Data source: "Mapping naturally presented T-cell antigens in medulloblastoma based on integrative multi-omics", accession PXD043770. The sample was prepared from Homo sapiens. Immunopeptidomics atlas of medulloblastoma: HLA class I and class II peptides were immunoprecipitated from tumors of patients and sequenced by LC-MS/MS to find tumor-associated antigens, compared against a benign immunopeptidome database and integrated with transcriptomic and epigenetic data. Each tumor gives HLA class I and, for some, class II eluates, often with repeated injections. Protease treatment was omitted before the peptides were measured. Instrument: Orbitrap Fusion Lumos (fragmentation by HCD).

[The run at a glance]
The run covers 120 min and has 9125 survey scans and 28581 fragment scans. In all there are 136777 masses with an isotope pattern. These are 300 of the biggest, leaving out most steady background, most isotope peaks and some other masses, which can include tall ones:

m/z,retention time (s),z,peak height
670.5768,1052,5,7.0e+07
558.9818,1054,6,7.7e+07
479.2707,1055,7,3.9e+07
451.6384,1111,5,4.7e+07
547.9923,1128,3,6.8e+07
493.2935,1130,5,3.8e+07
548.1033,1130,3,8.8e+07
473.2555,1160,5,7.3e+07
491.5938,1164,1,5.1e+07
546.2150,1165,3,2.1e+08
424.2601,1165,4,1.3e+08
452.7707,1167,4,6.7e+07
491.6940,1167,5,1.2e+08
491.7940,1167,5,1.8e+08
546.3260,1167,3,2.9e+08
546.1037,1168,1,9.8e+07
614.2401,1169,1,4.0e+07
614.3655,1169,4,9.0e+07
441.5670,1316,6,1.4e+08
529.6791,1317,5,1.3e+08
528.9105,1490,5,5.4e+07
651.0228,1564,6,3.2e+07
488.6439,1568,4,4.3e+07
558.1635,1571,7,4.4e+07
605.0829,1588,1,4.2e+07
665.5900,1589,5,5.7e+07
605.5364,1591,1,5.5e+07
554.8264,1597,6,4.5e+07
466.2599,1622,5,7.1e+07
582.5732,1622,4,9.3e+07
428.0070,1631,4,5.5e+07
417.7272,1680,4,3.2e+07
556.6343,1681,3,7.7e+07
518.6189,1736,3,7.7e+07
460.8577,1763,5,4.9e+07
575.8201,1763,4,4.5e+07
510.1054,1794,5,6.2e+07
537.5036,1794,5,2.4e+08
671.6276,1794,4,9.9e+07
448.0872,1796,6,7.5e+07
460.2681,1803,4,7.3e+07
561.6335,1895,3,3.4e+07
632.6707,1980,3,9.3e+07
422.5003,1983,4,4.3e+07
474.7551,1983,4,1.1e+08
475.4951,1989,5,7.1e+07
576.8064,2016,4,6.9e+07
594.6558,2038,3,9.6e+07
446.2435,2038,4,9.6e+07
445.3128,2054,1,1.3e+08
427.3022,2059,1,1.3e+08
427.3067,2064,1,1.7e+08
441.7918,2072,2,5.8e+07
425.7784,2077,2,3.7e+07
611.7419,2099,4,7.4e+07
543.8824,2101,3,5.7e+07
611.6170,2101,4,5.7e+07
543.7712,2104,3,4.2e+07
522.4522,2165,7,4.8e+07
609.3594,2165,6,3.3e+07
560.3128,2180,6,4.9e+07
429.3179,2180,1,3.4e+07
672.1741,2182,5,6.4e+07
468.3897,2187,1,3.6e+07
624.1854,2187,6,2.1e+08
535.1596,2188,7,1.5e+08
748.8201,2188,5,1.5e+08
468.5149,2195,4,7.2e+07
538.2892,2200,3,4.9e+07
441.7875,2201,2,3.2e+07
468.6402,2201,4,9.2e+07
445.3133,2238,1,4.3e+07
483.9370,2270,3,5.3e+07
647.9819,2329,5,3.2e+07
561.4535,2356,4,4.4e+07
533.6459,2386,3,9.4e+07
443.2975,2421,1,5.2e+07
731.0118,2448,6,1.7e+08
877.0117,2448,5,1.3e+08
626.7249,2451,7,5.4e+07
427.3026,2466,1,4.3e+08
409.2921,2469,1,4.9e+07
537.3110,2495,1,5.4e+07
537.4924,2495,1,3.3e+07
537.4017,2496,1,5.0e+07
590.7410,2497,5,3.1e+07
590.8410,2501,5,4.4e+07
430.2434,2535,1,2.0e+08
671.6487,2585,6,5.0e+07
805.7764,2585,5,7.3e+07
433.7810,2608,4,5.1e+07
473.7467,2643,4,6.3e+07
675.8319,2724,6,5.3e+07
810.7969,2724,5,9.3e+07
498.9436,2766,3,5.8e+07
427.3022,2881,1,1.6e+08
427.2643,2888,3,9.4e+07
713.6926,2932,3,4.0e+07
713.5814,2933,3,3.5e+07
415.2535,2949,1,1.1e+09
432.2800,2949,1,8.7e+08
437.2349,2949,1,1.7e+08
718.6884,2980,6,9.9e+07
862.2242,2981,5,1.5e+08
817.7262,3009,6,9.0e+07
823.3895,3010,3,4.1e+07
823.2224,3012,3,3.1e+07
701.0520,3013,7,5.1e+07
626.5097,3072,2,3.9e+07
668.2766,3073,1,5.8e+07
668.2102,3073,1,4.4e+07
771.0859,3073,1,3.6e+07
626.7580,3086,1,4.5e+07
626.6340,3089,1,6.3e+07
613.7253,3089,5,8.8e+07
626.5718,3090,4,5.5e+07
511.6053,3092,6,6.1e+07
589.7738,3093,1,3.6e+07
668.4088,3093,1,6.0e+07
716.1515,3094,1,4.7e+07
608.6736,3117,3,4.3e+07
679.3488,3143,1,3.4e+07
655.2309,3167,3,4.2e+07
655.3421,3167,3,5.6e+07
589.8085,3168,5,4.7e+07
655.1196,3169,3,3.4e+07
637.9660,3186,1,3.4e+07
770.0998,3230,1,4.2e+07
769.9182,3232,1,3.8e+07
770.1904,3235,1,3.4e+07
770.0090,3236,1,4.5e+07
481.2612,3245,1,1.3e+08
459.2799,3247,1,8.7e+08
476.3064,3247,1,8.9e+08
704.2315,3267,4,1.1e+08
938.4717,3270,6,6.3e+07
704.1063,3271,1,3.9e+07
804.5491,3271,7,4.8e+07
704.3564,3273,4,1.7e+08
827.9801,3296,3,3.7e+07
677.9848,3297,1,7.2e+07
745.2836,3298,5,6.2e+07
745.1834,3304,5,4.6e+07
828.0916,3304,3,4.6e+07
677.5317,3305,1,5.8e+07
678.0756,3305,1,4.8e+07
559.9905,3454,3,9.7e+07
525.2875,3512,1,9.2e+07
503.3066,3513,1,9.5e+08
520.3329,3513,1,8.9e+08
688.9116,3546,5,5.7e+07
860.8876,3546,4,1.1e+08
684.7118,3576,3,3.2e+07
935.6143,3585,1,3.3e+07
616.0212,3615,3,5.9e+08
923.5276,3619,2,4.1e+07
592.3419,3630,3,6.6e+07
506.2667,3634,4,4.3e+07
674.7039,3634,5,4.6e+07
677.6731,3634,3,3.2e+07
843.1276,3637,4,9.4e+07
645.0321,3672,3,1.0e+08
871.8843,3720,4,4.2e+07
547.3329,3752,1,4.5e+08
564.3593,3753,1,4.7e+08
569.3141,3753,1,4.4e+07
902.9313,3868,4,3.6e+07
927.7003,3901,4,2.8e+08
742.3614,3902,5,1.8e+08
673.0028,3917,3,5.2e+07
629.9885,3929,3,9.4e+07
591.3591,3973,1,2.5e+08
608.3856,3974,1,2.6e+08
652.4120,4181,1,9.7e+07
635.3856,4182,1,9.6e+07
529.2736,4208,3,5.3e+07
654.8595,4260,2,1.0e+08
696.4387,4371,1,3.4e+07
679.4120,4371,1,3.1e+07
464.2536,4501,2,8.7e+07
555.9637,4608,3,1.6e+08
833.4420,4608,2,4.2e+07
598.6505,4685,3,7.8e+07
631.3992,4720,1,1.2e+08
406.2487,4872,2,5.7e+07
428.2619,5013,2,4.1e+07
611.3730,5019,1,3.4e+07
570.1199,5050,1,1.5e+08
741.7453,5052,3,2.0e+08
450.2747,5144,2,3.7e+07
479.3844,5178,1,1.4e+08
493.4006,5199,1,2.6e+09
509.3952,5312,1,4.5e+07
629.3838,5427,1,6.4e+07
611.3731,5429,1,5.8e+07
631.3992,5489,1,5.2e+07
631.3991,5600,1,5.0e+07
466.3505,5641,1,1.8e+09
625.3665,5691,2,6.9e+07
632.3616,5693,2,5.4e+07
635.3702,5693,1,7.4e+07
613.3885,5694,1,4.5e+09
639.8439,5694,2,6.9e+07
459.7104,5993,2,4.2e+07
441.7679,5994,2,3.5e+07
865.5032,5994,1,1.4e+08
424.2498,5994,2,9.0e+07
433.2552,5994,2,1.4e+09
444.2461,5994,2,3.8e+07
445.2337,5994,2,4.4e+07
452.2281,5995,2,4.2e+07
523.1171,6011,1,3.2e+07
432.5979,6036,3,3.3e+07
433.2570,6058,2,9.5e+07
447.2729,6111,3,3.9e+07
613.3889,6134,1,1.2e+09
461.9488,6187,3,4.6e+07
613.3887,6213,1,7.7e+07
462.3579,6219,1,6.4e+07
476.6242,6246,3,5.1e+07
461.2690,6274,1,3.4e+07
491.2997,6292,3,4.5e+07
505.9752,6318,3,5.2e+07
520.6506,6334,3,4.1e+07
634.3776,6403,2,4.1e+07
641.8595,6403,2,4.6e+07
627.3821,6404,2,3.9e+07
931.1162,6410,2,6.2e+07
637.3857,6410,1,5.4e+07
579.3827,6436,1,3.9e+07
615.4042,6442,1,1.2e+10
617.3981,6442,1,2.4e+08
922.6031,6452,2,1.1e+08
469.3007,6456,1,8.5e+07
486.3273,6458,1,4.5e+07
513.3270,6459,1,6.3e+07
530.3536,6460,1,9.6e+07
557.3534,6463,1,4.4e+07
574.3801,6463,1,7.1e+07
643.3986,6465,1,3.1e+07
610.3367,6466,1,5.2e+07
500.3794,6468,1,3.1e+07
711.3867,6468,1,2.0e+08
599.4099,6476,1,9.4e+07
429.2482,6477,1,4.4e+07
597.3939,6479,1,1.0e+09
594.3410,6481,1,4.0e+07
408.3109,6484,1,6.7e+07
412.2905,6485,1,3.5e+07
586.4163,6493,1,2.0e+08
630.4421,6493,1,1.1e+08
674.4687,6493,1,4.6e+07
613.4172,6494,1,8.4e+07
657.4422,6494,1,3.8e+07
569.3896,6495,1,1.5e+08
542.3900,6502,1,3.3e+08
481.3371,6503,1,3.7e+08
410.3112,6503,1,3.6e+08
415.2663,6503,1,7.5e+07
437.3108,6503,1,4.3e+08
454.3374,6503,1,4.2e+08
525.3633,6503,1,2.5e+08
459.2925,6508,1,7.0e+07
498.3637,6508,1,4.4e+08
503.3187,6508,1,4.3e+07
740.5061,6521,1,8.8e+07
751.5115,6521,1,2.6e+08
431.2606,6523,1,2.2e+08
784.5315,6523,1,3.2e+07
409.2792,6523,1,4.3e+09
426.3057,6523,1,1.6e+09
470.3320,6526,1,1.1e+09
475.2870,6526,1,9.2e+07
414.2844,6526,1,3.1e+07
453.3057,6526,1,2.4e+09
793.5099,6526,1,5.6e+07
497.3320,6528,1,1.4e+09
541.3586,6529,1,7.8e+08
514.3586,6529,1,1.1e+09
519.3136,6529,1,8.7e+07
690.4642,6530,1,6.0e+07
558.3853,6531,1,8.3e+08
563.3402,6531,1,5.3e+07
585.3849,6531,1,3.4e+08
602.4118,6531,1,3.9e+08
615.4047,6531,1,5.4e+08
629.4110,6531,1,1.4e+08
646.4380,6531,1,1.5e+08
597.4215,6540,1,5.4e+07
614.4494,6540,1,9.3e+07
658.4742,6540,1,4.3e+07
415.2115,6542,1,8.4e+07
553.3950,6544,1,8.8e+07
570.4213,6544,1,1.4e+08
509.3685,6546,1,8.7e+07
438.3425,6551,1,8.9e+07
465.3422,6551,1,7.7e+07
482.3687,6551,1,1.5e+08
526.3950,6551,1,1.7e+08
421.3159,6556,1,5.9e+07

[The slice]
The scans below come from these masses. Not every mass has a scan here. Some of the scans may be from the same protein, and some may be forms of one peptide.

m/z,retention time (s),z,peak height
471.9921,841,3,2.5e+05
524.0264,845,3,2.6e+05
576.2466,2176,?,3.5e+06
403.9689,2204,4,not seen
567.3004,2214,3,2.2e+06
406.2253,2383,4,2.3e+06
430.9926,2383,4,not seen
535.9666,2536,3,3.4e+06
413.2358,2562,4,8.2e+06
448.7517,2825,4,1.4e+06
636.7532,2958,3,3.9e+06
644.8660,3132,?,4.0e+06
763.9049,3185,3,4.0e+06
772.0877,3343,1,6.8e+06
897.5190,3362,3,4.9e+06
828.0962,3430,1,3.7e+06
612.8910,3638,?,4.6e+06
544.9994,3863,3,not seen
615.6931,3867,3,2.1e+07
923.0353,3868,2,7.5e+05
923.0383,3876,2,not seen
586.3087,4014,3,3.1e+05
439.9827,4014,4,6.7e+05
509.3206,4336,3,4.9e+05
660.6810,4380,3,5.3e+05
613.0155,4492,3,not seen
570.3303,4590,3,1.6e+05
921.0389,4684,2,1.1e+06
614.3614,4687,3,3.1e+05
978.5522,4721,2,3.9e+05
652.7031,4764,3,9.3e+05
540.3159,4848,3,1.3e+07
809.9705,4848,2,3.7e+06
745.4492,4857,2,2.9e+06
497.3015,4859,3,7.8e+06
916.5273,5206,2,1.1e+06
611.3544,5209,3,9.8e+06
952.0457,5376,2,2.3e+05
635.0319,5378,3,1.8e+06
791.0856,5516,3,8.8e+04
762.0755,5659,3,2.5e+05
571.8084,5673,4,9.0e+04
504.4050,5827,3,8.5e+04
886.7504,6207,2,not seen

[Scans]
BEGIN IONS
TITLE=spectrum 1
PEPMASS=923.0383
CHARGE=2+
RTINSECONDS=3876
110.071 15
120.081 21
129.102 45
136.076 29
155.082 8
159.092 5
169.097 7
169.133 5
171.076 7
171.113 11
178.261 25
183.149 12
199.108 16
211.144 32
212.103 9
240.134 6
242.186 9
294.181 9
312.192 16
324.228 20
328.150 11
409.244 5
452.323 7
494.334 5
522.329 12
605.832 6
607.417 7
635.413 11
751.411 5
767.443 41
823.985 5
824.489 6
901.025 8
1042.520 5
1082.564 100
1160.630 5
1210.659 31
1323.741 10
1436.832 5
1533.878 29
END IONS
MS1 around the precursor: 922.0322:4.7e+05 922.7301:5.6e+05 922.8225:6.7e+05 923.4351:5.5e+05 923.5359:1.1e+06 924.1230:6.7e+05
Explained peaks:
y3	328.150
y7	751.411
y10	1082.564
y11	1210.659
y11^2+	605.832
y12	1323.741
y13	1436.832
y14	1533.878
y14^2+	767.443
y15^2+	823.985
b2	199.108
b3	312.192
b4	409.244
b5	522.329
b6	635.413
b3-18	294.181
a2	171.113
a5	494.334
a6	607.417
GP internal	155.082
PL-28 internal	183.149
PL internal	211.144
IK internal	242.186
LPL internal	324.228
PLIK internal	452.323
imm(Y)	136.076
y15^2+ iso1	824.489
Peptide: TPLPLIKPYAGPRLPPD
P(correct): 99%

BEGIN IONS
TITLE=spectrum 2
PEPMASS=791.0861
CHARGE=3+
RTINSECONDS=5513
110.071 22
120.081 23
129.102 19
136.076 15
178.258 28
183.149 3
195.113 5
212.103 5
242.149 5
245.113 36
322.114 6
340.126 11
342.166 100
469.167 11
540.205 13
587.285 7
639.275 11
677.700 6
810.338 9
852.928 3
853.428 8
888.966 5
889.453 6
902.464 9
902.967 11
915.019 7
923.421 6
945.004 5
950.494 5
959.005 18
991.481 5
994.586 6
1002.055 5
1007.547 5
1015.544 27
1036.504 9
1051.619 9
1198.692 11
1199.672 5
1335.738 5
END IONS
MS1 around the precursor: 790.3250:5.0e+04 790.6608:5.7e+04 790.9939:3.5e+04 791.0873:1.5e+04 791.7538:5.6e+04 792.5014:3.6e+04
Explained peaks:
y2	245.113
y3	342.166
y9	1051.619
y10	1198.692
y11	1335.738
b3	340.126
b4	469.167
b5	540.205
b6	639.275
b8	810.338
b9	923.421
b10	1036.504
b11^2+	587.285
b15^2+	852.928
b16^2+	902.464
b17^2+	959.005
b18^2+	1015.544
b3-18	322.114
b17-17^2+	950.494
PP internal	195.113
imm(H)	110.071
imm(F)	120.081
b16^2+ iso1	902.967
Peptide: SDHEAVNGILHFIDRVLLPPE
P(correct): 99%

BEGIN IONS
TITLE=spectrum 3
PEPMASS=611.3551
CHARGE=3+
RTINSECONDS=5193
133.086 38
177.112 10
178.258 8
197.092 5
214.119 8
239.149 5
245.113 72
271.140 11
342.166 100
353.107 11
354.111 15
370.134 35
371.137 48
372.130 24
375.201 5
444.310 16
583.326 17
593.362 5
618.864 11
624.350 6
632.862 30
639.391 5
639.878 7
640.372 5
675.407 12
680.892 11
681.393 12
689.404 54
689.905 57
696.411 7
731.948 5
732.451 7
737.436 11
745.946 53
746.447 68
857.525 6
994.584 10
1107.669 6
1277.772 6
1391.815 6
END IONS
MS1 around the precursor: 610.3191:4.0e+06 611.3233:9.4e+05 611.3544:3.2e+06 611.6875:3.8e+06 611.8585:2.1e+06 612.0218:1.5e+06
Relative to scan 2, the neutral mass is about 539.19 Da lighter. Recurring here: that scan's y2 and y3. Shifted by that mass, divided by the ion's charge: that scan's b8 to 271.140 (b3 here), b15^2+ to 583.326 (b10^2+ here), b16^2+ to 632.862 (b11^2+ here), b17^2+ to 689.404 (b12^2+ here), b18^2+ to 745.946 (b13^2+ here).
Explained peaks:
y2	245.113
y3	342.166
b2	214.119
b3	271.140
b10^2+	583.326
b11^2+	632.862
b12^2+	689.404
b13^2+	745.946
b2-17	197.092
b11-17^2+	624.350
b12-17^2+	680.892
b13-17^2+	737.436
b12-17^2+ iso1	681.393
b12^2+ iso1	689.905
b13^2+ iso1	746.447
Peptide: VNGILHFIDRVLLPPE
P(correct): 90%

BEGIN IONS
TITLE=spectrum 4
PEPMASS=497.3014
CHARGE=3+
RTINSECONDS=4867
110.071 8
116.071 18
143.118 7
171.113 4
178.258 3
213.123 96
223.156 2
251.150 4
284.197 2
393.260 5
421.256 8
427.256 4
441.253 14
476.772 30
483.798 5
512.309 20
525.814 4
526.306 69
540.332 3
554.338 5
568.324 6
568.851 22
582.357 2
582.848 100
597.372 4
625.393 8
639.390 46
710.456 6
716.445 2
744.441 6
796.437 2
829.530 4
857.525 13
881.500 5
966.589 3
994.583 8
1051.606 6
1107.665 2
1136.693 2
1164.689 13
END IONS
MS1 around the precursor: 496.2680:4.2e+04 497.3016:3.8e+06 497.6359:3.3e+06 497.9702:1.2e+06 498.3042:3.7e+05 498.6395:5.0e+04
Explained peaks:
y1	116.071
y2	213.123
b2	171.113
b3	284.197
b4	421.256
b5	568.324
b7	796.437
b8^2+	476.772
b9	1051.606
b9^2+	526.306
b10	1164.689
b10^2+	582.848
b11^2+	639.390
a2	143.118
a4	393.260
a5	540.332
a10	1136.693
LH-28 internal	223.156
LH internal	251.150
imm(H)	110.071
Peptide: GILHFIDRVLLPP
P(correct): 99%

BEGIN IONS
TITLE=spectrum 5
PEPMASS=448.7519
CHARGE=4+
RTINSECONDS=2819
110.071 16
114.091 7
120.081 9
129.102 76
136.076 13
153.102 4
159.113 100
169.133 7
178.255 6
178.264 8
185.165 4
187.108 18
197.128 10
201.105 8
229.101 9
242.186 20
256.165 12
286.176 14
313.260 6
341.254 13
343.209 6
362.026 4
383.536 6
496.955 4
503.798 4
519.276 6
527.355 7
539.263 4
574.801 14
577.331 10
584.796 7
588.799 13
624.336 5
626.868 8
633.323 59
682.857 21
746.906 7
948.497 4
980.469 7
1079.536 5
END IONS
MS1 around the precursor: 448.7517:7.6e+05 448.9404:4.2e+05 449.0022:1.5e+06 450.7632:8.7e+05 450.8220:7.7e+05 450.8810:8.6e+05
Explained peaks:
y3	286.176
y5	577.331
y9^2+	519.276
y10^2+	584.796
y11^2+	633.323
y12^2+	682.857
y13^2+	746.906
b2	187.108
b5	527.355
a2	159.113
VP-28 internal	169.133
VP internal	197.128
PM-28 internal	201.105
PM internal	229.101
IK internal	242.186
VIK internal	341.254
imm(Y)	136.076
Peptide: SVIKVPMMNSKKYPVA
P(correct): 99%

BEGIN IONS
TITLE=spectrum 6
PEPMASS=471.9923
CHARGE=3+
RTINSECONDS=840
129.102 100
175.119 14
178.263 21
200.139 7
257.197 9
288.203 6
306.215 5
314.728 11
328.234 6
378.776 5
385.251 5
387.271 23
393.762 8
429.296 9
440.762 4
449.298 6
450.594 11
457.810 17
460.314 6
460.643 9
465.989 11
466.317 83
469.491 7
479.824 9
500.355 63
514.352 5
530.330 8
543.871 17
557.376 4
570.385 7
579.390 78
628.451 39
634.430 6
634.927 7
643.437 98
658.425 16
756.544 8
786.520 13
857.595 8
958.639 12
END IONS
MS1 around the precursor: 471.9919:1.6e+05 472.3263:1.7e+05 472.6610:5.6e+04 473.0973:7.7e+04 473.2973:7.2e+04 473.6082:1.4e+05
Explained peaks:
y1	175.119
y2	288.203
y3	387.271
y4	500.355
y5	628.451
y5^2+	314.728
y6	756.544
y6^2+	378.776
y7	857.595
y7^2+	429.296
y8	958.639
y8^2+	479.824
y9^2+	543.871
y10^2+	579.390
y11^2+	643.437
b2	257.197
b2^2+	129.102
b3	328.234
b5	557.376
b6	658.425
b7	786.520
b7^2+	393.762
b8^2+	457.810
b9^2+	514.352
y5-17^2+	306.215
y10-18^2+	570.385
y11-18^2+	634.430
y11-17^2+	634.927
b7-17^2+	385.251
b8-17^2+	449.298
precursor-18^3+	465.989
precursor-17^3+	466.317
KA internal	200.139
Peptide: KKAKTTKKIVLR
P(correct): 99%

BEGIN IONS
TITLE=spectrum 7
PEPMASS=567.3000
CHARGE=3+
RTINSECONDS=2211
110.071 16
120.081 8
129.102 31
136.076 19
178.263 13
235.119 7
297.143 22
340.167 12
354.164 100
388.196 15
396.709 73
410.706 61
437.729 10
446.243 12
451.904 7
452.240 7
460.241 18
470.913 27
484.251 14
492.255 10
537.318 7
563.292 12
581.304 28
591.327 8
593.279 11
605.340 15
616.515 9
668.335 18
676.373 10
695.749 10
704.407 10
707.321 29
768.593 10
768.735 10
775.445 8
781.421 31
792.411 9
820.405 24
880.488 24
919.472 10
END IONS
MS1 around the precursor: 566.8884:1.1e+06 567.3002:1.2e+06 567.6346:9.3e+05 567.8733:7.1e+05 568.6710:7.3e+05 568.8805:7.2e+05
Explained peaks:
y5	484.251
y6	581.304
y7	668.335
y8	781.421
y9	880.488
b5	593.279
b5^2+	297.143
b6	707.321
b6^2+	354.164
b7	820.405
b7^2+	410.706
b8	919.472
b8^2+	460.241
y6-18	563.292
a7	792.411
PH internal	235.119
imm(H)	110.071
Peptide: SRPHDNIVISPHGIAS
P(correct): 90%

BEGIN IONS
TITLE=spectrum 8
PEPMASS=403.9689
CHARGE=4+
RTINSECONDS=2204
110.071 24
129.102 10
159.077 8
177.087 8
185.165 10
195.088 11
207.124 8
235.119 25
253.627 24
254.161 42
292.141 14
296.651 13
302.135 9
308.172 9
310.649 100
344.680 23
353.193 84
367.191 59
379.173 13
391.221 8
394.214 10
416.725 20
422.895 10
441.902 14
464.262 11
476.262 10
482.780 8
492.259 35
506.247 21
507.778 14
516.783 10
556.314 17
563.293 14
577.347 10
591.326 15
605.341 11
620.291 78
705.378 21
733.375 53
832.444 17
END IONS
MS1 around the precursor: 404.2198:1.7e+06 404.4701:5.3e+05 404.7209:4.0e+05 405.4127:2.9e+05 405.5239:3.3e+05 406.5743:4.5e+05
Relative to scan 7, this peptide measures about 87.03 Da lighter. Shifted by that mass, divided by the ion's charge: scan 7's b5 to 506.247 (b4 here), b5^2+ to 253.627 (b4^2+ here), b6 to 620.291 (b5 here), b6^2+ to 310.649 (b5^2+ here), b7 to 733.375 (b6 here).
Explained peaks:
y2	177.087
b2	254.161
b3	391.221
b4	506.247
b4^2+	253.627
b5	620.291
b5^2+	310.649
b6	733.375
b6^2+	367.191
b7	832.444
b7^2+	416.725
b9^2+	516.783
b11^3+	422.895
b12^3+	441.902
y2-18	159.077
y6-18	563.293
b5-17^2+	302.135
b8-18^2+	464.262
b9-18^2+	507.778
a6	705.378
HG internal	195.088
PH-28 internal	207.124
PH internal	235.119
PHG internal	292.141
HGI internal	308.172
SPHG internal	379.173
PHGIA internal	476.262
imm(H)	110.071
Peptide: RPHDNIVISPHGIAS
P(correct): 99%

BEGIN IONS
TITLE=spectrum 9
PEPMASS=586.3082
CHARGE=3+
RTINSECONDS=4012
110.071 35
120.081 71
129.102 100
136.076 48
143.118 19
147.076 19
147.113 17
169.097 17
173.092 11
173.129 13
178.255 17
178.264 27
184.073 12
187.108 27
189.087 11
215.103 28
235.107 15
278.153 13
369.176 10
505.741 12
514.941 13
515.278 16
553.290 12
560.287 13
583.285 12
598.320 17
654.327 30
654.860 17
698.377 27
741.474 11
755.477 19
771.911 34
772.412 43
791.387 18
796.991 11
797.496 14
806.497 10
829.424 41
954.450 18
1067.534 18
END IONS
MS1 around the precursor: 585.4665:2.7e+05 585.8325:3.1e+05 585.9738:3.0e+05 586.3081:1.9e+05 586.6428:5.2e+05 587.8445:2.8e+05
Explained peaks:
y1	147.113
y2	278.153
y5	583.285
y6	654.327
y7	791.387
y8	954.450
y9	1067.534
y10^2+	598.320
y11^2+	654.860
y12^2+	698.377
y13^2+	771.911
y13^3+	514.941
y14^2+	829.424
b2	215.103
y1-18	129.102
a2	187.108
FS internal	235.107
imm(H)	110.071
imm(F)	120.081
imm(Y)	136.076
y13^3+ iso1	515.278
y13^2+ iso1	772.412
Peptide: VDFSLKLYHAFSAMK
P(correct): 99%

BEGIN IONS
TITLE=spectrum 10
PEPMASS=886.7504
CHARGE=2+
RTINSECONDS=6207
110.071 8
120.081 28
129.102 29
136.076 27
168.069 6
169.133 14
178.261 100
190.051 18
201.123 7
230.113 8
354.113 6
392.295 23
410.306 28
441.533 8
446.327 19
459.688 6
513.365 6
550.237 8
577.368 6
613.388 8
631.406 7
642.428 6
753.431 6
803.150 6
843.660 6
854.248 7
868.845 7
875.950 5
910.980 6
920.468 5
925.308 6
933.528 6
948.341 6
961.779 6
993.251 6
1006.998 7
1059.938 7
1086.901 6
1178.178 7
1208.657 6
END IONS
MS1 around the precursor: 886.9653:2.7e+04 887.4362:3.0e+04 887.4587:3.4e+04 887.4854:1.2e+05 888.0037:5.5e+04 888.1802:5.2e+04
Explained peaks: none made
Peptide: not identified

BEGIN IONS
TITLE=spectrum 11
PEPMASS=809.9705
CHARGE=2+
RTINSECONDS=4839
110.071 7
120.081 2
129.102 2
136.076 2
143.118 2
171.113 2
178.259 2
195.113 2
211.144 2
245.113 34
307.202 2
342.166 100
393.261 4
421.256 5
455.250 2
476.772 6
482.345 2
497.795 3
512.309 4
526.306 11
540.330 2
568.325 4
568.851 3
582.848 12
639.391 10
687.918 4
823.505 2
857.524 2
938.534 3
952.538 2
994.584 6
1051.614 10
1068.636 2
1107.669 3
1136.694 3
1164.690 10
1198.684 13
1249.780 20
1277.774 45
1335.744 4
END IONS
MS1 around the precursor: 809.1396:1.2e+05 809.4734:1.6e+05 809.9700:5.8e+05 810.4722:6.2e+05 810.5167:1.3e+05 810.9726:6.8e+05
Against scan 4, the neutral mass is about 129.04 Da heavier. Shared peaks include that scan's b4, b5, b8^2+, b9, b9^2+, b10, b10^2+ and b11^2+. Moved by the same mass: that scan's y1 to 245.113 (y2 here), y2 to 342.166 (y3 here).
Explained peaks:
y2	245.113
y3	342.166
y4	455.250
y7	823.505
y8	938.534
y10	1198.684
y11	1335.744
b2	171.113
b4	421.256
b5	568.325
b8	952.538
b8^2+	476.772
b9	1051.614
b9^2+	526.306
b10	1164.690
b10^2+	582.848
b11	1277.774
b11^2+	639.391
b12^2+	687.918
a2	143.118
a4	393.261
a5	540.330
a10	1136.694
a11	1249.780
PP internal	195.113
LP internal	211.144
RVLL internal	482.345
imm(H)	110.071
imm(F)	120.081
Peptide: GILHFIDRVLLPPE
P(correct): 99%

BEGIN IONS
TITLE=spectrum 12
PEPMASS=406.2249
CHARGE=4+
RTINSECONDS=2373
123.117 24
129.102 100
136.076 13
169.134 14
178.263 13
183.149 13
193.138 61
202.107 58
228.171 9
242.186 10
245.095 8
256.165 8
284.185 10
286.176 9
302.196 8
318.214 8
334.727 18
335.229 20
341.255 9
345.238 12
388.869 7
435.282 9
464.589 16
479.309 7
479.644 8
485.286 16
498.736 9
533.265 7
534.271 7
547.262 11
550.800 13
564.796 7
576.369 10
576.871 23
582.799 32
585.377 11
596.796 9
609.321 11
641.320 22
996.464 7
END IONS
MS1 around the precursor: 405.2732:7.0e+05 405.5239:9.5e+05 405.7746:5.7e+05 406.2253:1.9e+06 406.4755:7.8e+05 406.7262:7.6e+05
Explained peaks:
y3	286.176
y11^2+	641.320
b2	242.186
b3	341.255
y11-64^2+	609.321
imm(Y)	136.076
Peptide: IKVPMM[+15.9949]NSKKYPVA
P(correct): 30%
Could also be: IKVPM[+15.9949]MNSKKYPVA, probability 25%; none of these, probability 45%
Localization is not certain.

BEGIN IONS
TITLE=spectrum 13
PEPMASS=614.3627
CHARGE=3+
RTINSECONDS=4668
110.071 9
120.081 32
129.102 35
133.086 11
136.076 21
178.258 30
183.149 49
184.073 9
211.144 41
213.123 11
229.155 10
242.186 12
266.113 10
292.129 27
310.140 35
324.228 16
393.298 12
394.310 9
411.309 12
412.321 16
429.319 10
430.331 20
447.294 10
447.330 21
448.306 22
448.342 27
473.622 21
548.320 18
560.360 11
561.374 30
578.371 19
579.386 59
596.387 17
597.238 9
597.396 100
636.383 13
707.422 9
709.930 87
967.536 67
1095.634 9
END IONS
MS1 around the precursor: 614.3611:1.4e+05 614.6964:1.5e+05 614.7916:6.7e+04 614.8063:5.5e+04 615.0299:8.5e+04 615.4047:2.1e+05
Explained peaks:
y2	213.123
y6	636.383
y7	707.422
y9	967.536
y10	1095.634
y10^2+	548.320
y13^2+	709.930
b3	310.140
b3-18	292.129
LPL internal	324.228
imm(Y)	136.076
Peptide: [-17.0265]-QTPLPLIKPYAGPRLPP
P(correct): 90%

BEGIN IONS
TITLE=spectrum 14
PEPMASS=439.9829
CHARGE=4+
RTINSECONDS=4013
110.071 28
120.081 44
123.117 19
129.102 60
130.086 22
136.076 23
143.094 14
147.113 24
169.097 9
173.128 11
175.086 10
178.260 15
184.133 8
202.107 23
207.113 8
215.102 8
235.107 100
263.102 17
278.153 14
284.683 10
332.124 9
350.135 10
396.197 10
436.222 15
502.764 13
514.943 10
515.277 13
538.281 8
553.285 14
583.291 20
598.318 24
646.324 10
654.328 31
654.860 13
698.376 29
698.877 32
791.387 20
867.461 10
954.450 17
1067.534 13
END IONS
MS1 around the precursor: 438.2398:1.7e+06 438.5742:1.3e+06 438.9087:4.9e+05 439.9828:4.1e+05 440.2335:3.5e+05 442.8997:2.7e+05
Same neutral mass as scan 9, at another charge and at about the same time. The peaks in common include scan 9's y6, y7, y8, y9, y10^2+, y11^2+, y12^2+ and y13^3+.
Explained peaks:
y1	147.113
y2	278.153
y4	436.222
y5	583.291
y6	654.328
y7	791.387
y7^2+	396.197
y8	954.450
y9	1067.534
y10^2+	598.318
y11^2+	654.860
y12^2+	698.376
y13^3+	514.943
y14^3+	553.285
b2	215.102
y1-18	129.102
y1-17	130.086
FS-28 internal	207.113
FS internal	235.107
DF internal	263.102
DFS-18 internal	332.124
DFS internal	350.135
imm(H)	110.071
imm(F)	120.081
imm(Y)	136.076
y13^3+ iso1	515.277
y12^2+ iso1	698.877
Peptide: VDFSLKLYHAFSAMK
P(correct): 99%

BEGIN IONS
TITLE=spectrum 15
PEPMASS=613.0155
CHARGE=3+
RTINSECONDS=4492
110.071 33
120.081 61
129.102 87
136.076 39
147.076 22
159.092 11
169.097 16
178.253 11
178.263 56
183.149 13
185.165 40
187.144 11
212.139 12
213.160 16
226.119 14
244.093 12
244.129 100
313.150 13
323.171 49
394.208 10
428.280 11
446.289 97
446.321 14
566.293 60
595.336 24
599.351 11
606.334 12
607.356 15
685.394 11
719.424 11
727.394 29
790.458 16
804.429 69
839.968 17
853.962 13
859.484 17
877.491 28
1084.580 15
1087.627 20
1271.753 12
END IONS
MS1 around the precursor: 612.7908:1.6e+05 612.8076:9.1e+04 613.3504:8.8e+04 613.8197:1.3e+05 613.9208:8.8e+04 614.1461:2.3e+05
Explained peaks:
y1	147.076
y2	244.129
y5	566.293
b6	606.334
b7	719.424
b8	790.458
b9	877.491
b11	1087.627
b13	1271.753
y2-18	226.119
b9-18	859.484
PPQ internal	323.171
APPQ internal	394.208
imm(H)	110.071
Peptide: NGIIHALASPLLAPPQPQ
P(correct): 90%

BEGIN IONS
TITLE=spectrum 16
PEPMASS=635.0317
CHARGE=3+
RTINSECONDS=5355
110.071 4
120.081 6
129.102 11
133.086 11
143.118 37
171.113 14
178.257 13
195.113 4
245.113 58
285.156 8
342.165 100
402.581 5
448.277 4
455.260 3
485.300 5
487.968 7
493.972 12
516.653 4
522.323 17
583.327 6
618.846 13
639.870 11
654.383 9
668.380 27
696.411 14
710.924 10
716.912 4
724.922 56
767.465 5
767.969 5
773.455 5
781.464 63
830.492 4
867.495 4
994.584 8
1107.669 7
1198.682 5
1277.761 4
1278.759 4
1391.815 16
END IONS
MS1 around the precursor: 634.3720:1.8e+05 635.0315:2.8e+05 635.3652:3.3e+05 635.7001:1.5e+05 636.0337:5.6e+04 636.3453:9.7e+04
Relative to scan 3, the neutral mass is about 71.03 Da heavier. Recurring here: scan 3's y2 and y3. Moved by the same mass, divided by the ion's charge: that scan's b2 to 285.156 (b3 here), b10^2+ to 618.846 (b11^2+ here), b11^2+ to 668.380 (b12^2+ here), b12^2+ to 724.922 (b13^2+ here), b13^2+ to 781.464 (b14^2+ here).
Explained peaks:
y2	245.113
y3	342.165
y10	1198.682
b2	171.113
b3	285.156
b5	455.260
b11^2+	618.846
b12^2+	668.380
b13^2+	724.922
b14^2+	781.464
a2	143.118
PP internal	195.113
imm(H)	110.071
imm(F)	120.081
Peptide: AVNGILHFIDRVLLPPE
P(correct): 99%

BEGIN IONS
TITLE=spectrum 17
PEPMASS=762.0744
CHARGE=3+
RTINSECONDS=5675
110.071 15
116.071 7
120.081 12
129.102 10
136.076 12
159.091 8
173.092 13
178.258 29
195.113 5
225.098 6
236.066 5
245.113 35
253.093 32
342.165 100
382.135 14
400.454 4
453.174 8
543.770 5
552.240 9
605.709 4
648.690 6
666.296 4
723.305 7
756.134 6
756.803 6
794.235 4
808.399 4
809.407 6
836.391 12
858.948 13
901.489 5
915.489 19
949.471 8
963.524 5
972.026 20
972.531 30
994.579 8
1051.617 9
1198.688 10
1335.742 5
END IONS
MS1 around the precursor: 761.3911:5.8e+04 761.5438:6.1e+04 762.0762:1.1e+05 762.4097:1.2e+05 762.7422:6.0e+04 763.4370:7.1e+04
Against scan 2, this peptide measures about 87.04 Da lighter. Shared peaks include that scan's y2, y3, y9, y10 and y11. Shifted by that mass: scan 2's b3 to 253.093 (b2 here), b4 to 382.135 (b3 here), b5 to 453.174 (b4 here), b6 to 552.240 (b5 here), b8 to 723.305 (b7 here).
Explained peaks:
y2	245.113
y3	342.165
y9	1051.617
y10	1198.688
y11	1335.742
b2	253.093
b3	382.135
b4	453.174
b5	552.240
b7	723.305
b8	836.391
b9	949.471
b10^2+	543.770
b14^2+	809.407
b15^2+	858.948
b16^2+	915.489
b17^2+	972.026
b17-17^2+	963.524
a2	225.098
a8	808.399
PP internal	195.113
imm(H)	110.071
imm(F)	120.081
b17^2+ iso1	972.531
Peptide: DHEAVNGILHFIDRVLLPPE
P(correct): 99%

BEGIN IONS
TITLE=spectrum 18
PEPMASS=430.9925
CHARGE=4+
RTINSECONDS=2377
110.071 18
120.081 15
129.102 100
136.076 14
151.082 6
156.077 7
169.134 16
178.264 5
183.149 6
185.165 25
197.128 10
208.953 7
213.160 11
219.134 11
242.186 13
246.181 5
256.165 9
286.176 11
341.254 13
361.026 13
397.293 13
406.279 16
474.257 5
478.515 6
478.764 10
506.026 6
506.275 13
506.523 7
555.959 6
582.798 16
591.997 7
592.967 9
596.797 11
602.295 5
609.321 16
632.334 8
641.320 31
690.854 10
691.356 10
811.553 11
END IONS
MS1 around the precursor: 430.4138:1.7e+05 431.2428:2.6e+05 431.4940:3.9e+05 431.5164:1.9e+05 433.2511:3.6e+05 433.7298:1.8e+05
Explained peaks:
y3	286.176
y11^2+	641.320
y12^2+	690.854
b2	213.160
b3	341.254
y11-64^2+	609.321
a2	185.165
imm(Y)	136.076
y12^2+ iso1	691.356
Peptide: VIKVPMM[+15.9949]NSKKYPVA
P(correct): 45%
Could also be: VIKVPM[+15.9949]MNSKKYPVA, probability 40%
Localization is not certain.

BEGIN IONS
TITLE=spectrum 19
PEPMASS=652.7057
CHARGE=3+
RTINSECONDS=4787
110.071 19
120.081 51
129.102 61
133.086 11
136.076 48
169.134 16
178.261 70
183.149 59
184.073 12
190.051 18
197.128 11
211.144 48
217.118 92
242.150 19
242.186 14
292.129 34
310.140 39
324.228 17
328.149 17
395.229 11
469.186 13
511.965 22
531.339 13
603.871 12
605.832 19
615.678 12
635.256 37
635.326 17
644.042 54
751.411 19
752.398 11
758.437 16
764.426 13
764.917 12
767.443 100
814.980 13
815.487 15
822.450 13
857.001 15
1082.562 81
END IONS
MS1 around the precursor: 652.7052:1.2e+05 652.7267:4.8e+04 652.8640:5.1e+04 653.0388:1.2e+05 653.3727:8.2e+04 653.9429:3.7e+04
Against scan 13, the neutral mass is about 115.03 Da heavier. Recurring here: scan 13's b3. Moved by the same mass, divided by the ion's charge: that scan's y2 to 328.149 (y3 here), y6 to 751.411 (y7 here), y7 to 822.450 (y8 here), y9 to 1082.562 (y10 here), y10^2+ to 605.832 (y11^2+ here).
Explained peaks:
y3	328.149
y7	751.411
y8	822.450
y10	1082.562
y11^2+	605.832
y14^2+	767.443
b3	310.140
b14^2+	758.437
b15^2+	814.980
b3-18	292.129
LPL internal	324.228
imm(Y)	136.076
b15^2+ iso1	815.487
Peptide: [-17.0265]-QTPLPLIKPYAGPRLPPD
P(correct): 90%

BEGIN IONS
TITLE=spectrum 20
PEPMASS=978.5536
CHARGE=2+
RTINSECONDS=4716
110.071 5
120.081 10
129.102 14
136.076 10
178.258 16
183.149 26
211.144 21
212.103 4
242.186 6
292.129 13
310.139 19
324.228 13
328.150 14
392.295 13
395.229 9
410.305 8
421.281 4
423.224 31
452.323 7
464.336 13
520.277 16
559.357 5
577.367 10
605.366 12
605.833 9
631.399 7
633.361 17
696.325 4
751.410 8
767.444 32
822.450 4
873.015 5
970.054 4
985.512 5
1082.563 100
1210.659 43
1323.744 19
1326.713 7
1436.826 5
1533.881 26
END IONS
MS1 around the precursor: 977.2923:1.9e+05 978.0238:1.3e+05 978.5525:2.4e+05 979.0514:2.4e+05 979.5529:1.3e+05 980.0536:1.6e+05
The same neutral mass as scan 19, at another charge. Shared peaks include that scan's b3, y3, y7, y8, y10, y11^2+ and y14^2+.
Explained peaks:
y3	328.150
y7	751.410
y8	822.450
y9	985.512
y10	1082.563
y11	1210.659
y11^2+	605.833
y12	1323.744
y13	1436.826
y14	1533.881
y14^2+	767.444
b3	310.139
b4	423.224
b5	520.277
b6	633.361
b3-18	292.129
a4	395.229
a6	605.366
PL-28 internal	183.149
PL internal	211.144
IK internal	242.186
LPL internal	324.228
PLPL internal	421.281
PLIK internal	452.323
imm(Y)	136.076
Peptide: [-17.0265]-QTPLPLIKPYAGPRLPPD
P(correct): 99%

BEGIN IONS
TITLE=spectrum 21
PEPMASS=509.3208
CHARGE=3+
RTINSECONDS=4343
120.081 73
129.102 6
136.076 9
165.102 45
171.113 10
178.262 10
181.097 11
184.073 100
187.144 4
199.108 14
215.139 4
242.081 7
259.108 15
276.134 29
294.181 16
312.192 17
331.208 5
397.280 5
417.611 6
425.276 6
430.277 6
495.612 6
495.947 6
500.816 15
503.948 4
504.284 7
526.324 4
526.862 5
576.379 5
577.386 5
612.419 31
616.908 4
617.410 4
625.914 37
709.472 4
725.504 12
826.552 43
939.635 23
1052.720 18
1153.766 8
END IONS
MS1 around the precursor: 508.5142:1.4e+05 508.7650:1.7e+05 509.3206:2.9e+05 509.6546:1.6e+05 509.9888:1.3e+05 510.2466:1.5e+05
Explained peaks:
y5	612.419
y6	725.504
y7	826.552
y8	939.635
y9	1052.720
y9^2+	526.862
y10	1153.766
y10^2+	577.386
y11^2+	625.914
y11^3+	417.611
b2	276.134
y11-18^2+	616.908
b2-17	259.108
PT-28 internal	171.113
PT-18 internal	181.097
TL-28 internal	187.144
PT internal	199.108
TL internal	215.139
PTL-18 internal	294.181
PTL internal	312.192
PTLL internal	425.276
PTLLT internal	526.324
imm(F)	120.081
y11-18^2+ iso1	617.410
Peptide: FQPTLLTLPRIKV
P(correct): 99%

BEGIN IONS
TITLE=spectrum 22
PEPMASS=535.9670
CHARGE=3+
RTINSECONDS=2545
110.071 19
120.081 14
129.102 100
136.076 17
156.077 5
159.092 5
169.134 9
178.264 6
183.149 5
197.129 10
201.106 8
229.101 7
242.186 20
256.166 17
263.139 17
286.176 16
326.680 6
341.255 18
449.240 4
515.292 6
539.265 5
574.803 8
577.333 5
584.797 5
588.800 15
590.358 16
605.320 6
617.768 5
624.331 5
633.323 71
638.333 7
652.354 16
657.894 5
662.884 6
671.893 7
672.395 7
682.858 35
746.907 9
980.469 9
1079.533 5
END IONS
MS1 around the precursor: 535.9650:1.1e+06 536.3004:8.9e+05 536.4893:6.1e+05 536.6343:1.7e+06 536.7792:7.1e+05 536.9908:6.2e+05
Compared with scan 5, this peptide measures about 186.10 Da lighter. Recurring here: scan 5's y3, y5, y10^2+, y11^2+, y12^2+ and y13^2+. Shifted by that mass: scan 5's b5 to 341.255 (b3 here).
Explained peaks:
y3	286.176
y4	449.240
y5	577.333
y10^2+	584.797
y11^2+	633.323
y12^2+	682.858
y13^2+	746.907
b2	242.186
b3	341.255
b11-17^2+	652.354
VP-28 internal	169.134
VP internal	197.129
PM-28 internal	201.106
PM internal	229.101
imm(Y)	136.076
Peptide: IKVPMMNSKKYPVA
P(correct): 99%

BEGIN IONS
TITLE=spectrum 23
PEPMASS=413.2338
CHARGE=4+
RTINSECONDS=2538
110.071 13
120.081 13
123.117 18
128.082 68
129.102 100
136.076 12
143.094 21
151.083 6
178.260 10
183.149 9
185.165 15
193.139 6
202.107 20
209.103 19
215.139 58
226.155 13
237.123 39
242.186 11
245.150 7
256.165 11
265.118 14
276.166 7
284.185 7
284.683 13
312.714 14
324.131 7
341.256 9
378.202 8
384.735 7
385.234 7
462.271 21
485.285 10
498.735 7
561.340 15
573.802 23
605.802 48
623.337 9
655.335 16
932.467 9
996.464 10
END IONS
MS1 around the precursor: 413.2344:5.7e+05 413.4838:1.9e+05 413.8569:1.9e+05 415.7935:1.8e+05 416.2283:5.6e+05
Explained peaks:
y2	215.139
y3	378.202
y10^2+	605.802
y11^2+	655.335
b3	341.256
y10-64^2+	573.802
y11-64^2+	623.337
a2	185.165
imm(Y)	136.076
Peptide: VIKVPMM[+15.9949]NSKKYPV
P(correct): 50%
Could also be: VIKVPM[+15.9949]MNSKKYPV, probability 40%
Localization is not certain.

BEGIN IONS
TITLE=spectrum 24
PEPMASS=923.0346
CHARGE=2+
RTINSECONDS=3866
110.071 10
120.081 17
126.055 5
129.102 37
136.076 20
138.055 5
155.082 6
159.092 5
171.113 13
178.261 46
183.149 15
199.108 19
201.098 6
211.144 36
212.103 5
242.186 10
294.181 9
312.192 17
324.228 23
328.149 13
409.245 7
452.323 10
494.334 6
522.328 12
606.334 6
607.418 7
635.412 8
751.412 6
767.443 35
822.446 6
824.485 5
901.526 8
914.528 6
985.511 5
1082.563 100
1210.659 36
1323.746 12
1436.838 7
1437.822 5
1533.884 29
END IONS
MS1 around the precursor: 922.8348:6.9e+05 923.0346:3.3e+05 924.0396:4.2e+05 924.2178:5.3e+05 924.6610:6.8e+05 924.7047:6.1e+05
Same precursor as scan 1 and at about the same time. Shared peaks include that scan's y3, y7, y10, y11, y12, y13, y14 and y14^2+.
Explained peaks:
y3	328.149
y7	751.412
y8	822.446
y9	985.511
y10	1082.563
y11	1210.659
y12	1323.746
y13	1436.838
y14	1533.884
y14^2+	767.443
b2	199.108
b3	312.192
b4	409.245
b5	522.328
b6	635.412
b3-18	294.181
a2	171.113
a5	494.334
a6	607.418
precursor-17^2+	914.528
GP internal	155.082
PL-28 internal	183.149
PL internal	211.144
IK internal	242.186
LPL internal	324.228
PLIK internal	452.323
imm(Y)	136.076
Peptide: TPLPLIKPYAGPRLPPD
P(correct): 99%

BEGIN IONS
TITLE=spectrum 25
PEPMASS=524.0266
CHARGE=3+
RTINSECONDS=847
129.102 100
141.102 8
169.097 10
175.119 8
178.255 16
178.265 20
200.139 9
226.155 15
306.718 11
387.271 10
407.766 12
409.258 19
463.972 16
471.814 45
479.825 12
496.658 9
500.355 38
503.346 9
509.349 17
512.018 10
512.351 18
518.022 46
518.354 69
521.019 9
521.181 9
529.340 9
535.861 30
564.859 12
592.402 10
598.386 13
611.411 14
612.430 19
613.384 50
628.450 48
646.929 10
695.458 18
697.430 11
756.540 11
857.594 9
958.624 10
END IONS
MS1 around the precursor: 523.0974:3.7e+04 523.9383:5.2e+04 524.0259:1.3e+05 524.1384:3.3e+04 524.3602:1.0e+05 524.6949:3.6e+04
Against scan 6, the neutral mass is about 156.10 Da heavier. The peaks in common include scan 6's y1, y3, y4, y5, y6, y7 and y8^2+. Shifted by that mass, divided by the ion's charge: that scan's b7^2+ to 471.814 (b8^2+ here), b8^2+ to 535.861 (b9^2+ here), b9^2+ to 592.402 (b10^2+ here).
Explained peaks:
y1	175.119
y3	387.271
y4	500.355
y5	628.450
y6	756.540
y7	857.594
y8^2+	479.825
b5	612.430
b5^2+	306.718
b7^2+	407.766
b8^2+	471.814
b9^2+	535.861
b10^2+	592.402
precursor-18^3+	518.022
precursor-17^3+	518.354
KA internal	200.139
Peptide: RKKAKTTKKIVLR
P(correct): 99%

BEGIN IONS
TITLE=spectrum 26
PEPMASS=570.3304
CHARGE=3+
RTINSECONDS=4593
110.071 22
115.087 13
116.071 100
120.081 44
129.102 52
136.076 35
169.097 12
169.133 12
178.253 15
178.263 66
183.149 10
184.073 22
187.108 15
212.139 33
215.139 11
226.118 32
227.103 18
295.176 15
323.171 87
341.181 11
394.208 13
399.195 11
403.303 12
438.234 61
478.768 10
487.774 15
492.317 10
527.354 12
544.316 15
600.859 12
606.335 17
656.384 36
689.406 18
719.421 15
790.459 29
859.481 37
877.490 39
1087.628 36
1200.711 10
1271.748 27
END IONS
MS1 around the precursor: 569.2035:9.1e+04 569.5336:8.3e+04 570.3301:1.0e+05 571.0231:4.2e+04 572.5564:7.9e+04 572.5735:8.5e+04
Relative to scan 15, this peptide measures about 128.06 Da lighter. Shared peaks include that scan's b6, b7, b8, b9, b11 and b13. Moved by the same mass: that scan's y2 to 116.071 (y1 here), y5 to 438.234 (y4 here).
Explained peaks:
y1	116.071
y3	341.181
y4	438.234
b6	606.335
b7	719.421
b8	790.459
b9	877.490
b10^2+	487.774
b11	1087.628
b11^2+	544.316
b12	1200.711
b12^2+	600.859
b13	1271.748
y2-18	226.118
y2-17	227.103
y3-18	323.171
b9-18	859.481
b10-18^2+	478.768
AP internal	169.097
APPQ internal	394.208
PLLAP internal	492.317
imm(H)	110.071
Peptide: NGIIHALASPLLAPPQP
P(correct): 99%

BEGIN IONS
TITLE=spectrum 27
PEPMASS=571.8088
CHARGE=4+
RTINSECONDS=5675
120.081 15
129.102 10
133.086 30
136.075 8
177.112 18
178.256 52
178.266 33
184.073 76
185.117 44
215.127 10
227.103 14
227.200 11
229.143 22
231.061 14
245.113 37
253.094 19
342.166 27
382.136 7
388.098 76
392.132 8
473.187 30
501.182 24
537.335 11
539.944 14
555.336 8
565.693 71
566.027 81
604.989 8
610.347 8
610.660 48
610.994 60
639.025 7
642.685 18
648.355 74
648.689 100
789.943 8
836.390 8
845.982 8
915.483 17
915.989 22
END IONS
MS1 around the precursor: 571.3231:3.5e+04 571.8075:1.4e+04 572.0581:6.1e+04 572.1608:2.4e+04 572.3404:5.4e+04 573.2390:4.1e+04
Same neutral mass as scan 17, in a different charge state and at about the same time. The peaks in common include scan 17's b2, b3, b8, b16^2+, y2 and y3.
Explained peaks:
y2	245.113
y3	342.166
b2	253.094
b3	382.136
b8	836.390
b14^3+	539.944
b16^2+	915.483
b16^3+	610.660
b17^3+	648.355
y2-18	227.103
imm(F)	120.081
b16^3+ iso1	610.994
b17^3+ iso1	648.689
b16^2+ iso1	915.989
Peptide: DHEAVNGILHFIDRVLLPPE
P(correct): 90%

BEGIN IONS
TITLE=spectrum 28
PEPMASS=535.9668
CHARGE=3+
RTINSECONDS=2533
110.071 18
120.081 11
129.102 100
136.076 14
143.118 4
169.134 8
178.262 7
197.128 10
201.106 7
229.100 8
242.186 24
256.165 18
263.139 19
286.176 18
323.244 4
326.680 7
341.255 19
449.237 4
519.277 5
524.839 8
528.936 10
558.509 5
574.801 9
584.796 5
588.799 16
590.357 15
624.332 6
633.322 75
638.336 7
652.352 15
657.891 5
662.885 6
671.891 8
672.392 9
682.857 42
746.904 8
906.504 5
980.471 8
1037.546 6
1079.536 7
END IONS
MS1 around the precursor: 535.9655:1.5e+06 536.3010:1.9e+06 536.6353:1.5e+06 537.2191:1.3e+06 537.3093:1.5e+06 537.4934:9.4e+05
Same precursor as scan 22 and at about the same time. The peaks in common include that scan's b2, b3, y3, y4, y10^2+, y11^2+, y12^2+ and y13^2+.
Explained peaks:
y3	286.176
y4	449.237
y8	906.504
y9	1037.546
y9^2+	519.277
y10^2+	584.796
y11^2+	633.322
y12^2+	682.857
y13^2+	746.904
b2	242.186
b3	341.255
b3-18	323.244
b11-17^2+	652.352
VP-28 internal	169.134
VP internal	197.128
PM-28 internal	201.106
PM internal	229.100
imm(Y)	136.076
Peptide: IKVPMMNSKKYPVA
P(correct): 99%

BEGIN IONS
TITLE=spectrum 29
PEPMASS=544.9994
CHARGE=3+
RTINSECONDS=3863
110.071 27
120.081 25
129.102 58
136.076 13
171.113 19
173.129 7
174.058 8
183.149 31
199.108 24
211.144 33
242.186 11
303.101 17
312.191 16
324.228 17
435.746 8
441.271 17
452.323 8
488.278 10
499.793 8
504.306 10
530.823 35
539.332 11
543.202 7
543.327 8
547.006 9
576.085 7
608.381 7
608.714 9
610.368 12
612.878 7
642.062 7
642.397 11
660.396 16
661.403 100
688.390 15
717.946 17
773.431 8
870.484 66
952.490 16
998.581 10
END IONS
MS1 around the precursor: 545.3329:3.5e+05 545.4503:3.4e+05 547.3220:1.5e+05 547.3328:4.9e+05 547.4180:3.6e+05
Relative to scan 24, this peptide measures about 212.08 Da lighter. Recurring here: that scan's b2 and b3. Moved by the same mass: that scan's y7 to 539.332 (y5 here), y8 to 610.368 (y6 here), y9 to 773.431 (y7 here), y10 to 870.484 (y8 here), y11 to 998.581 (y9 here).
Explained peaks:
y5	539.332
y6	610.368
y7	773.431
y8	870.484
y8^2+	435.746
y9	998.581
y9^2+	499.793
y11^2+	612.878
y12^2+	661.403
y12^3+	441.271
y13^2+	717.946
b2	199.108
b3	312.191
y2-18	211.144
a2	171.113
IK internal	242.186
LPL internal	324.228
PLIK internal	452.323
imm(Y)	136.076
Peptide: TPLPLIKPYAGPRLP
P(correct): 99%

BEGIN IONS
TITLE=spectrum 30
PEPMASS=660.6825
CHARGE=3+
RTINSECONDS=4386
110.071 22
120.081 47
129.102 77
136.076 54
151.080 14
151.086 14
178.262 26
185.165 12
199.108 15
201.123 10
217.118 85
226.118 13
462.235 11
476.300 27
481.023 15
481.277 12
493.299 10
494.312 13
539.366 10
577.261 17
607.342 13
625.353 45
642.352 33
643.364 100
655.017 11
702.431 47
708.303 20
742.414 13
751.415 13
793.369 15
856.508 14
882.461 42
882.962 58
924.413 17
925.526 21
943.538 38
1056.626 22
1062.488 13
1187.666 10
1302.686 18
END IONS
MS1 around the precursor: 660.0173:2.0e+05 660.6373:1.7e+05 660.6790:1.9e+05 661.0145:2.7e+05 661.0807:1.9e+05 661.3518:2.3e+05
Explained peaks:
y2	217.118
y7	793.369
y8	924.413
b5	539.366
b6	702.431
b8	856.508
b9	943.538
b10	1056.626
b11	1187.666
b12	1302.686
b14^2+	751.415
b16^2+	882.461
y2-18	199.108
b9-18	925.526
b14-18^2+	742.414
a2	129.102
SL internal	201.123
DKAF internal	462.235
imm(F)	120.081
imm(Y)	136.076
b16^2+ iso1	882.962
Peptide: GVLRIYPGSLMDKAFDPT
P(correct): 99%

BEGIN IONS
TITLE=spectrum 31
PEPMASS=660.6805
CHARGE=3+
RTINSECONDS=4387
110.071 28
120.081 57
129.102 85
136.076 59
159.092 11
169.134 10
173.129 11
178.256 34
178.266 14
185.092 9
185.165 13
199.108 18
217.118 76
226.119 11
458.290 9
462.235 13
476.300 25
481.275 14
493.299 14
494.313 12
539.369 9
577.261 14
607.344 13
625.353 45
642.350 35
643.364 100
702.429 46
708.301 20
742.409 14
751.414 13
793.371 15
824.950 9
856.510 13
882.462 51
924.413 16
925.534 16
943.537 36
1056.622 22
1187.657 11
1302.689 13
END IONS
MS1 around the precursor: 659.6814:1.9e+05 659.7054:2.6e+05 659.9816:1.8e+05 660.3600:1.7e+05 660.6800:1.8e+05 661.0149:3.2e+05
The same precursor as scan 30 and at about the same time. Recurring here: that scan's b10, b11, b12, b14^2+, b16^2+, y2, y7 and y8.
Explained peaks:
y2	217.118
y7	793.371
y8	924.413
b5	539.369
b6	702.429
b8	856.510
b9	943.537
b10	1056.622
b11	1187.657
b12	1302.689
b14^2+	751.414
b15^2+	824.950
b16^2+	882.462
y2-18	199.108
b9-18	925.534
b14-18^2+	742.409
a2	129.102
DKAF internal	462.235
imm(F)	120.081
imm(Y)	136.076
Peptide: GVLRIYPGSLMDKAFDPT
P(correct): 99%

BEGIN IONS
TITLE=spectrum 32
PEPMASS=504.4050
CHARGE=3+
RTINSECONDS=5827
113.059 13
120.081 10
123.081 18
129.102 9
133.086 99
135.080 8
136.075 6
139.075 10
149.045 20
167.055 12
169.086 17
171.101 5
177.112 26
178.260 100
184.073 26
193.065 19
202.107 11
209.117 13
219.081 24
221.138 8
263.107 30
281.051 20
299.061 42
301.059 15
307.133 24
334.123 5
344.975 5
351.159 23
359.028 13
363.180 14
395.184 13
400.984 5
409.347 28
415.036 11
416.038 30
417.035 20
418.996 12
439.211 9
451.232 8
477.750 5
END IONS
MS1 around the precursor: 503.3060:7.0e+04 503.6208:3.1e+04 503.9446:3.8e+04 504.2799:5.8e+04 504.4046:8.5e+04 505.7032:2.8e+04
Explained peaks: none made
Peptide: no peptide assigned

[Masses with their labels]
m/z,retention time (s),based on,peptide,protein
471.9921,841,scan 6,KKAKTTKKIVLR,RPL36A (or a close relative)
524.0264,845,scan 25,RKKAKTTKKIVLR,RPL36A (or a close relative)
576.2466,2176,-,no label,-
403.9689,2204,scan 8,RPHDNIVISPHGIAS,SERPINE2
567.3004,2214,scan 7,SRPHDNIVISPHGIAS,SERPINE2
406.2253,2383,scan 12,IKVPMM[+15.9949]NSKKYPVA (only a guess),"SERPING1, if the peptide is right"
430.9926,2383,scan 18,VIKVPMM[+15.9949]NSKKYPVA (site uncertain),SERPING1
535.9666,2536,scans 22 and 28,IKVPMMNSKKYPVA,SERPING1
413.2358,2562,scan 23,VIKVPMM[+15.9949]NSKKYPV (site uncertain),SERPING1
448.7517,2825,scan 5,SVIKVPMMNSKKYPVA,SERPING1
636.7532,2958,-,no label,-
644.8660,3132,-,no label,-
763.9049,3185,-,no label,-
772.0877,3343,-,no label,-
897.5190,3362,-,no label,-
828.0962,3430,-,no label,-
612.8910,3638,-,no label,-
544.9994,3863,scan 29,TPLPLIKPYAGPRLP,TAF9B
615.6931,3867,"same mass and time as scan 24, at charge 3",TPLPLIKPYAGPRLPPD,TAF9B
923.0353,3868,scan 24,TPLPLIKPYAGPRLPPD,TAF9B
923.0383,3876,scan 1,TPLPLIKPYAGPRLPPD,TAF9B
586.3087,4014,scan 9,VDFSLKLYHAFSAMK,SERPING1
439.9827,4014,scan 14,VDFSLKLYHAFSAMK,SERPING1
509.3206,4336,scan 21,FQPTLLTLPRIKV,SERPING1
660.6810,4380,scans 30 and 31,GVLRIYPGSLMDKAFDPT,CACHD1
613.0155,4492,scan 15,NGIIHALASPLLAPPQPQ,STAB1
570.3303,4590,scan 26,NGIIHALASPLLAPPQP,STAB1
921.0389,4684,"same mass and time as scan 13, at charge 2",[-17.0265]-QTPLPLIKPYAGPRLPP,TAF9B
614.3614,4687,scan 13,[-17.0265]-QTPLPLIKPYAGPRLPP,TAF9B
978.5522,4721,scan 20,[-17.0265]-QTPLPLIKPYAGPRLPPD,TAF9B
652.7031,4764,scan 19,[-17.0265]-QTPLPLIKPYAGPRLPPD,TAF9B
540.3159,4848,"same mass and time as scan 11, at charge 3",GILHFIDRVLLPPE,STAB1
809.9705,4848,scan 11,GILHFIDRVLLPPE,STAB1
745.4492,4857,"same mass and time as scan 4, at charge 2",GILHFIDRVLLPP,STAB1
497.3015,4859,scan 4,GILHFIDRVLLPP,STAB1
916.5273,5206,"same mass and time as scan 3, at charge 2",VNGILHFIDRVLLPPE,STAB1
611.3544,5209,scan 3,VNGILHFIDRVLLPPE,STAB1
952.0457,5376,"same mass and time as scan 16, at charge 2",AVNGILHFIDRVLLPPE,STAB1
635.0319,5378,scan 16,AVNGILHFIDRVLLPPE,STAB1
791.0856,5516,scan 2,SDHEAVNGILHFIDRVLLPPE,STAB1
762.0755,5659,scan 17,DHEAVNGILHFIDRVLLPPE,STAB1
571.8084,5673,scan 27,DHEAVNGILHFIDRVLLPPE,STAB1
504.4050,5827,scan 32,no label,-
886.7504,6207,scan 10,no label,-

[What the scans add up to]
- Scans 1, 13, 19, 20, 24 and 29: 4 peptides of Transcription initiation factor TFIID subunit 9B (TAF9B, Q9HBM6). These scans cover residues 101-118 of its 251 residues.
- Scans 2, 3, 4, 11, 15, 16, 17, 26 and 27: 8 peptides of Stabilin-1 (STAB1, Q9NY15). These scans cover residues 1692-1712 and 2449-2466 of its 2570 residues.
- Scans 5, 9, 14, 18, 21, 22, 23 and 28: 6 peptides of Plasma protease C1 inhibitor (SERPING1, P05155). These scans cover residues 147-161, 318-333 and 391-403 of its 500 residues. Scan 12 may belong here too.
- Scans 6 and 25: 2 peptides of Large ribosomal subunit protein eL42 (RPL36A, P83881). These scans cover residues 57-69 of its 106 residues. Each could also come from a close relative.
- Scans 7 and 8: 2 peptides of Glia-derived nexin (SERPINE2, P07093). These scans cover residues 45-60 of its 398 residues.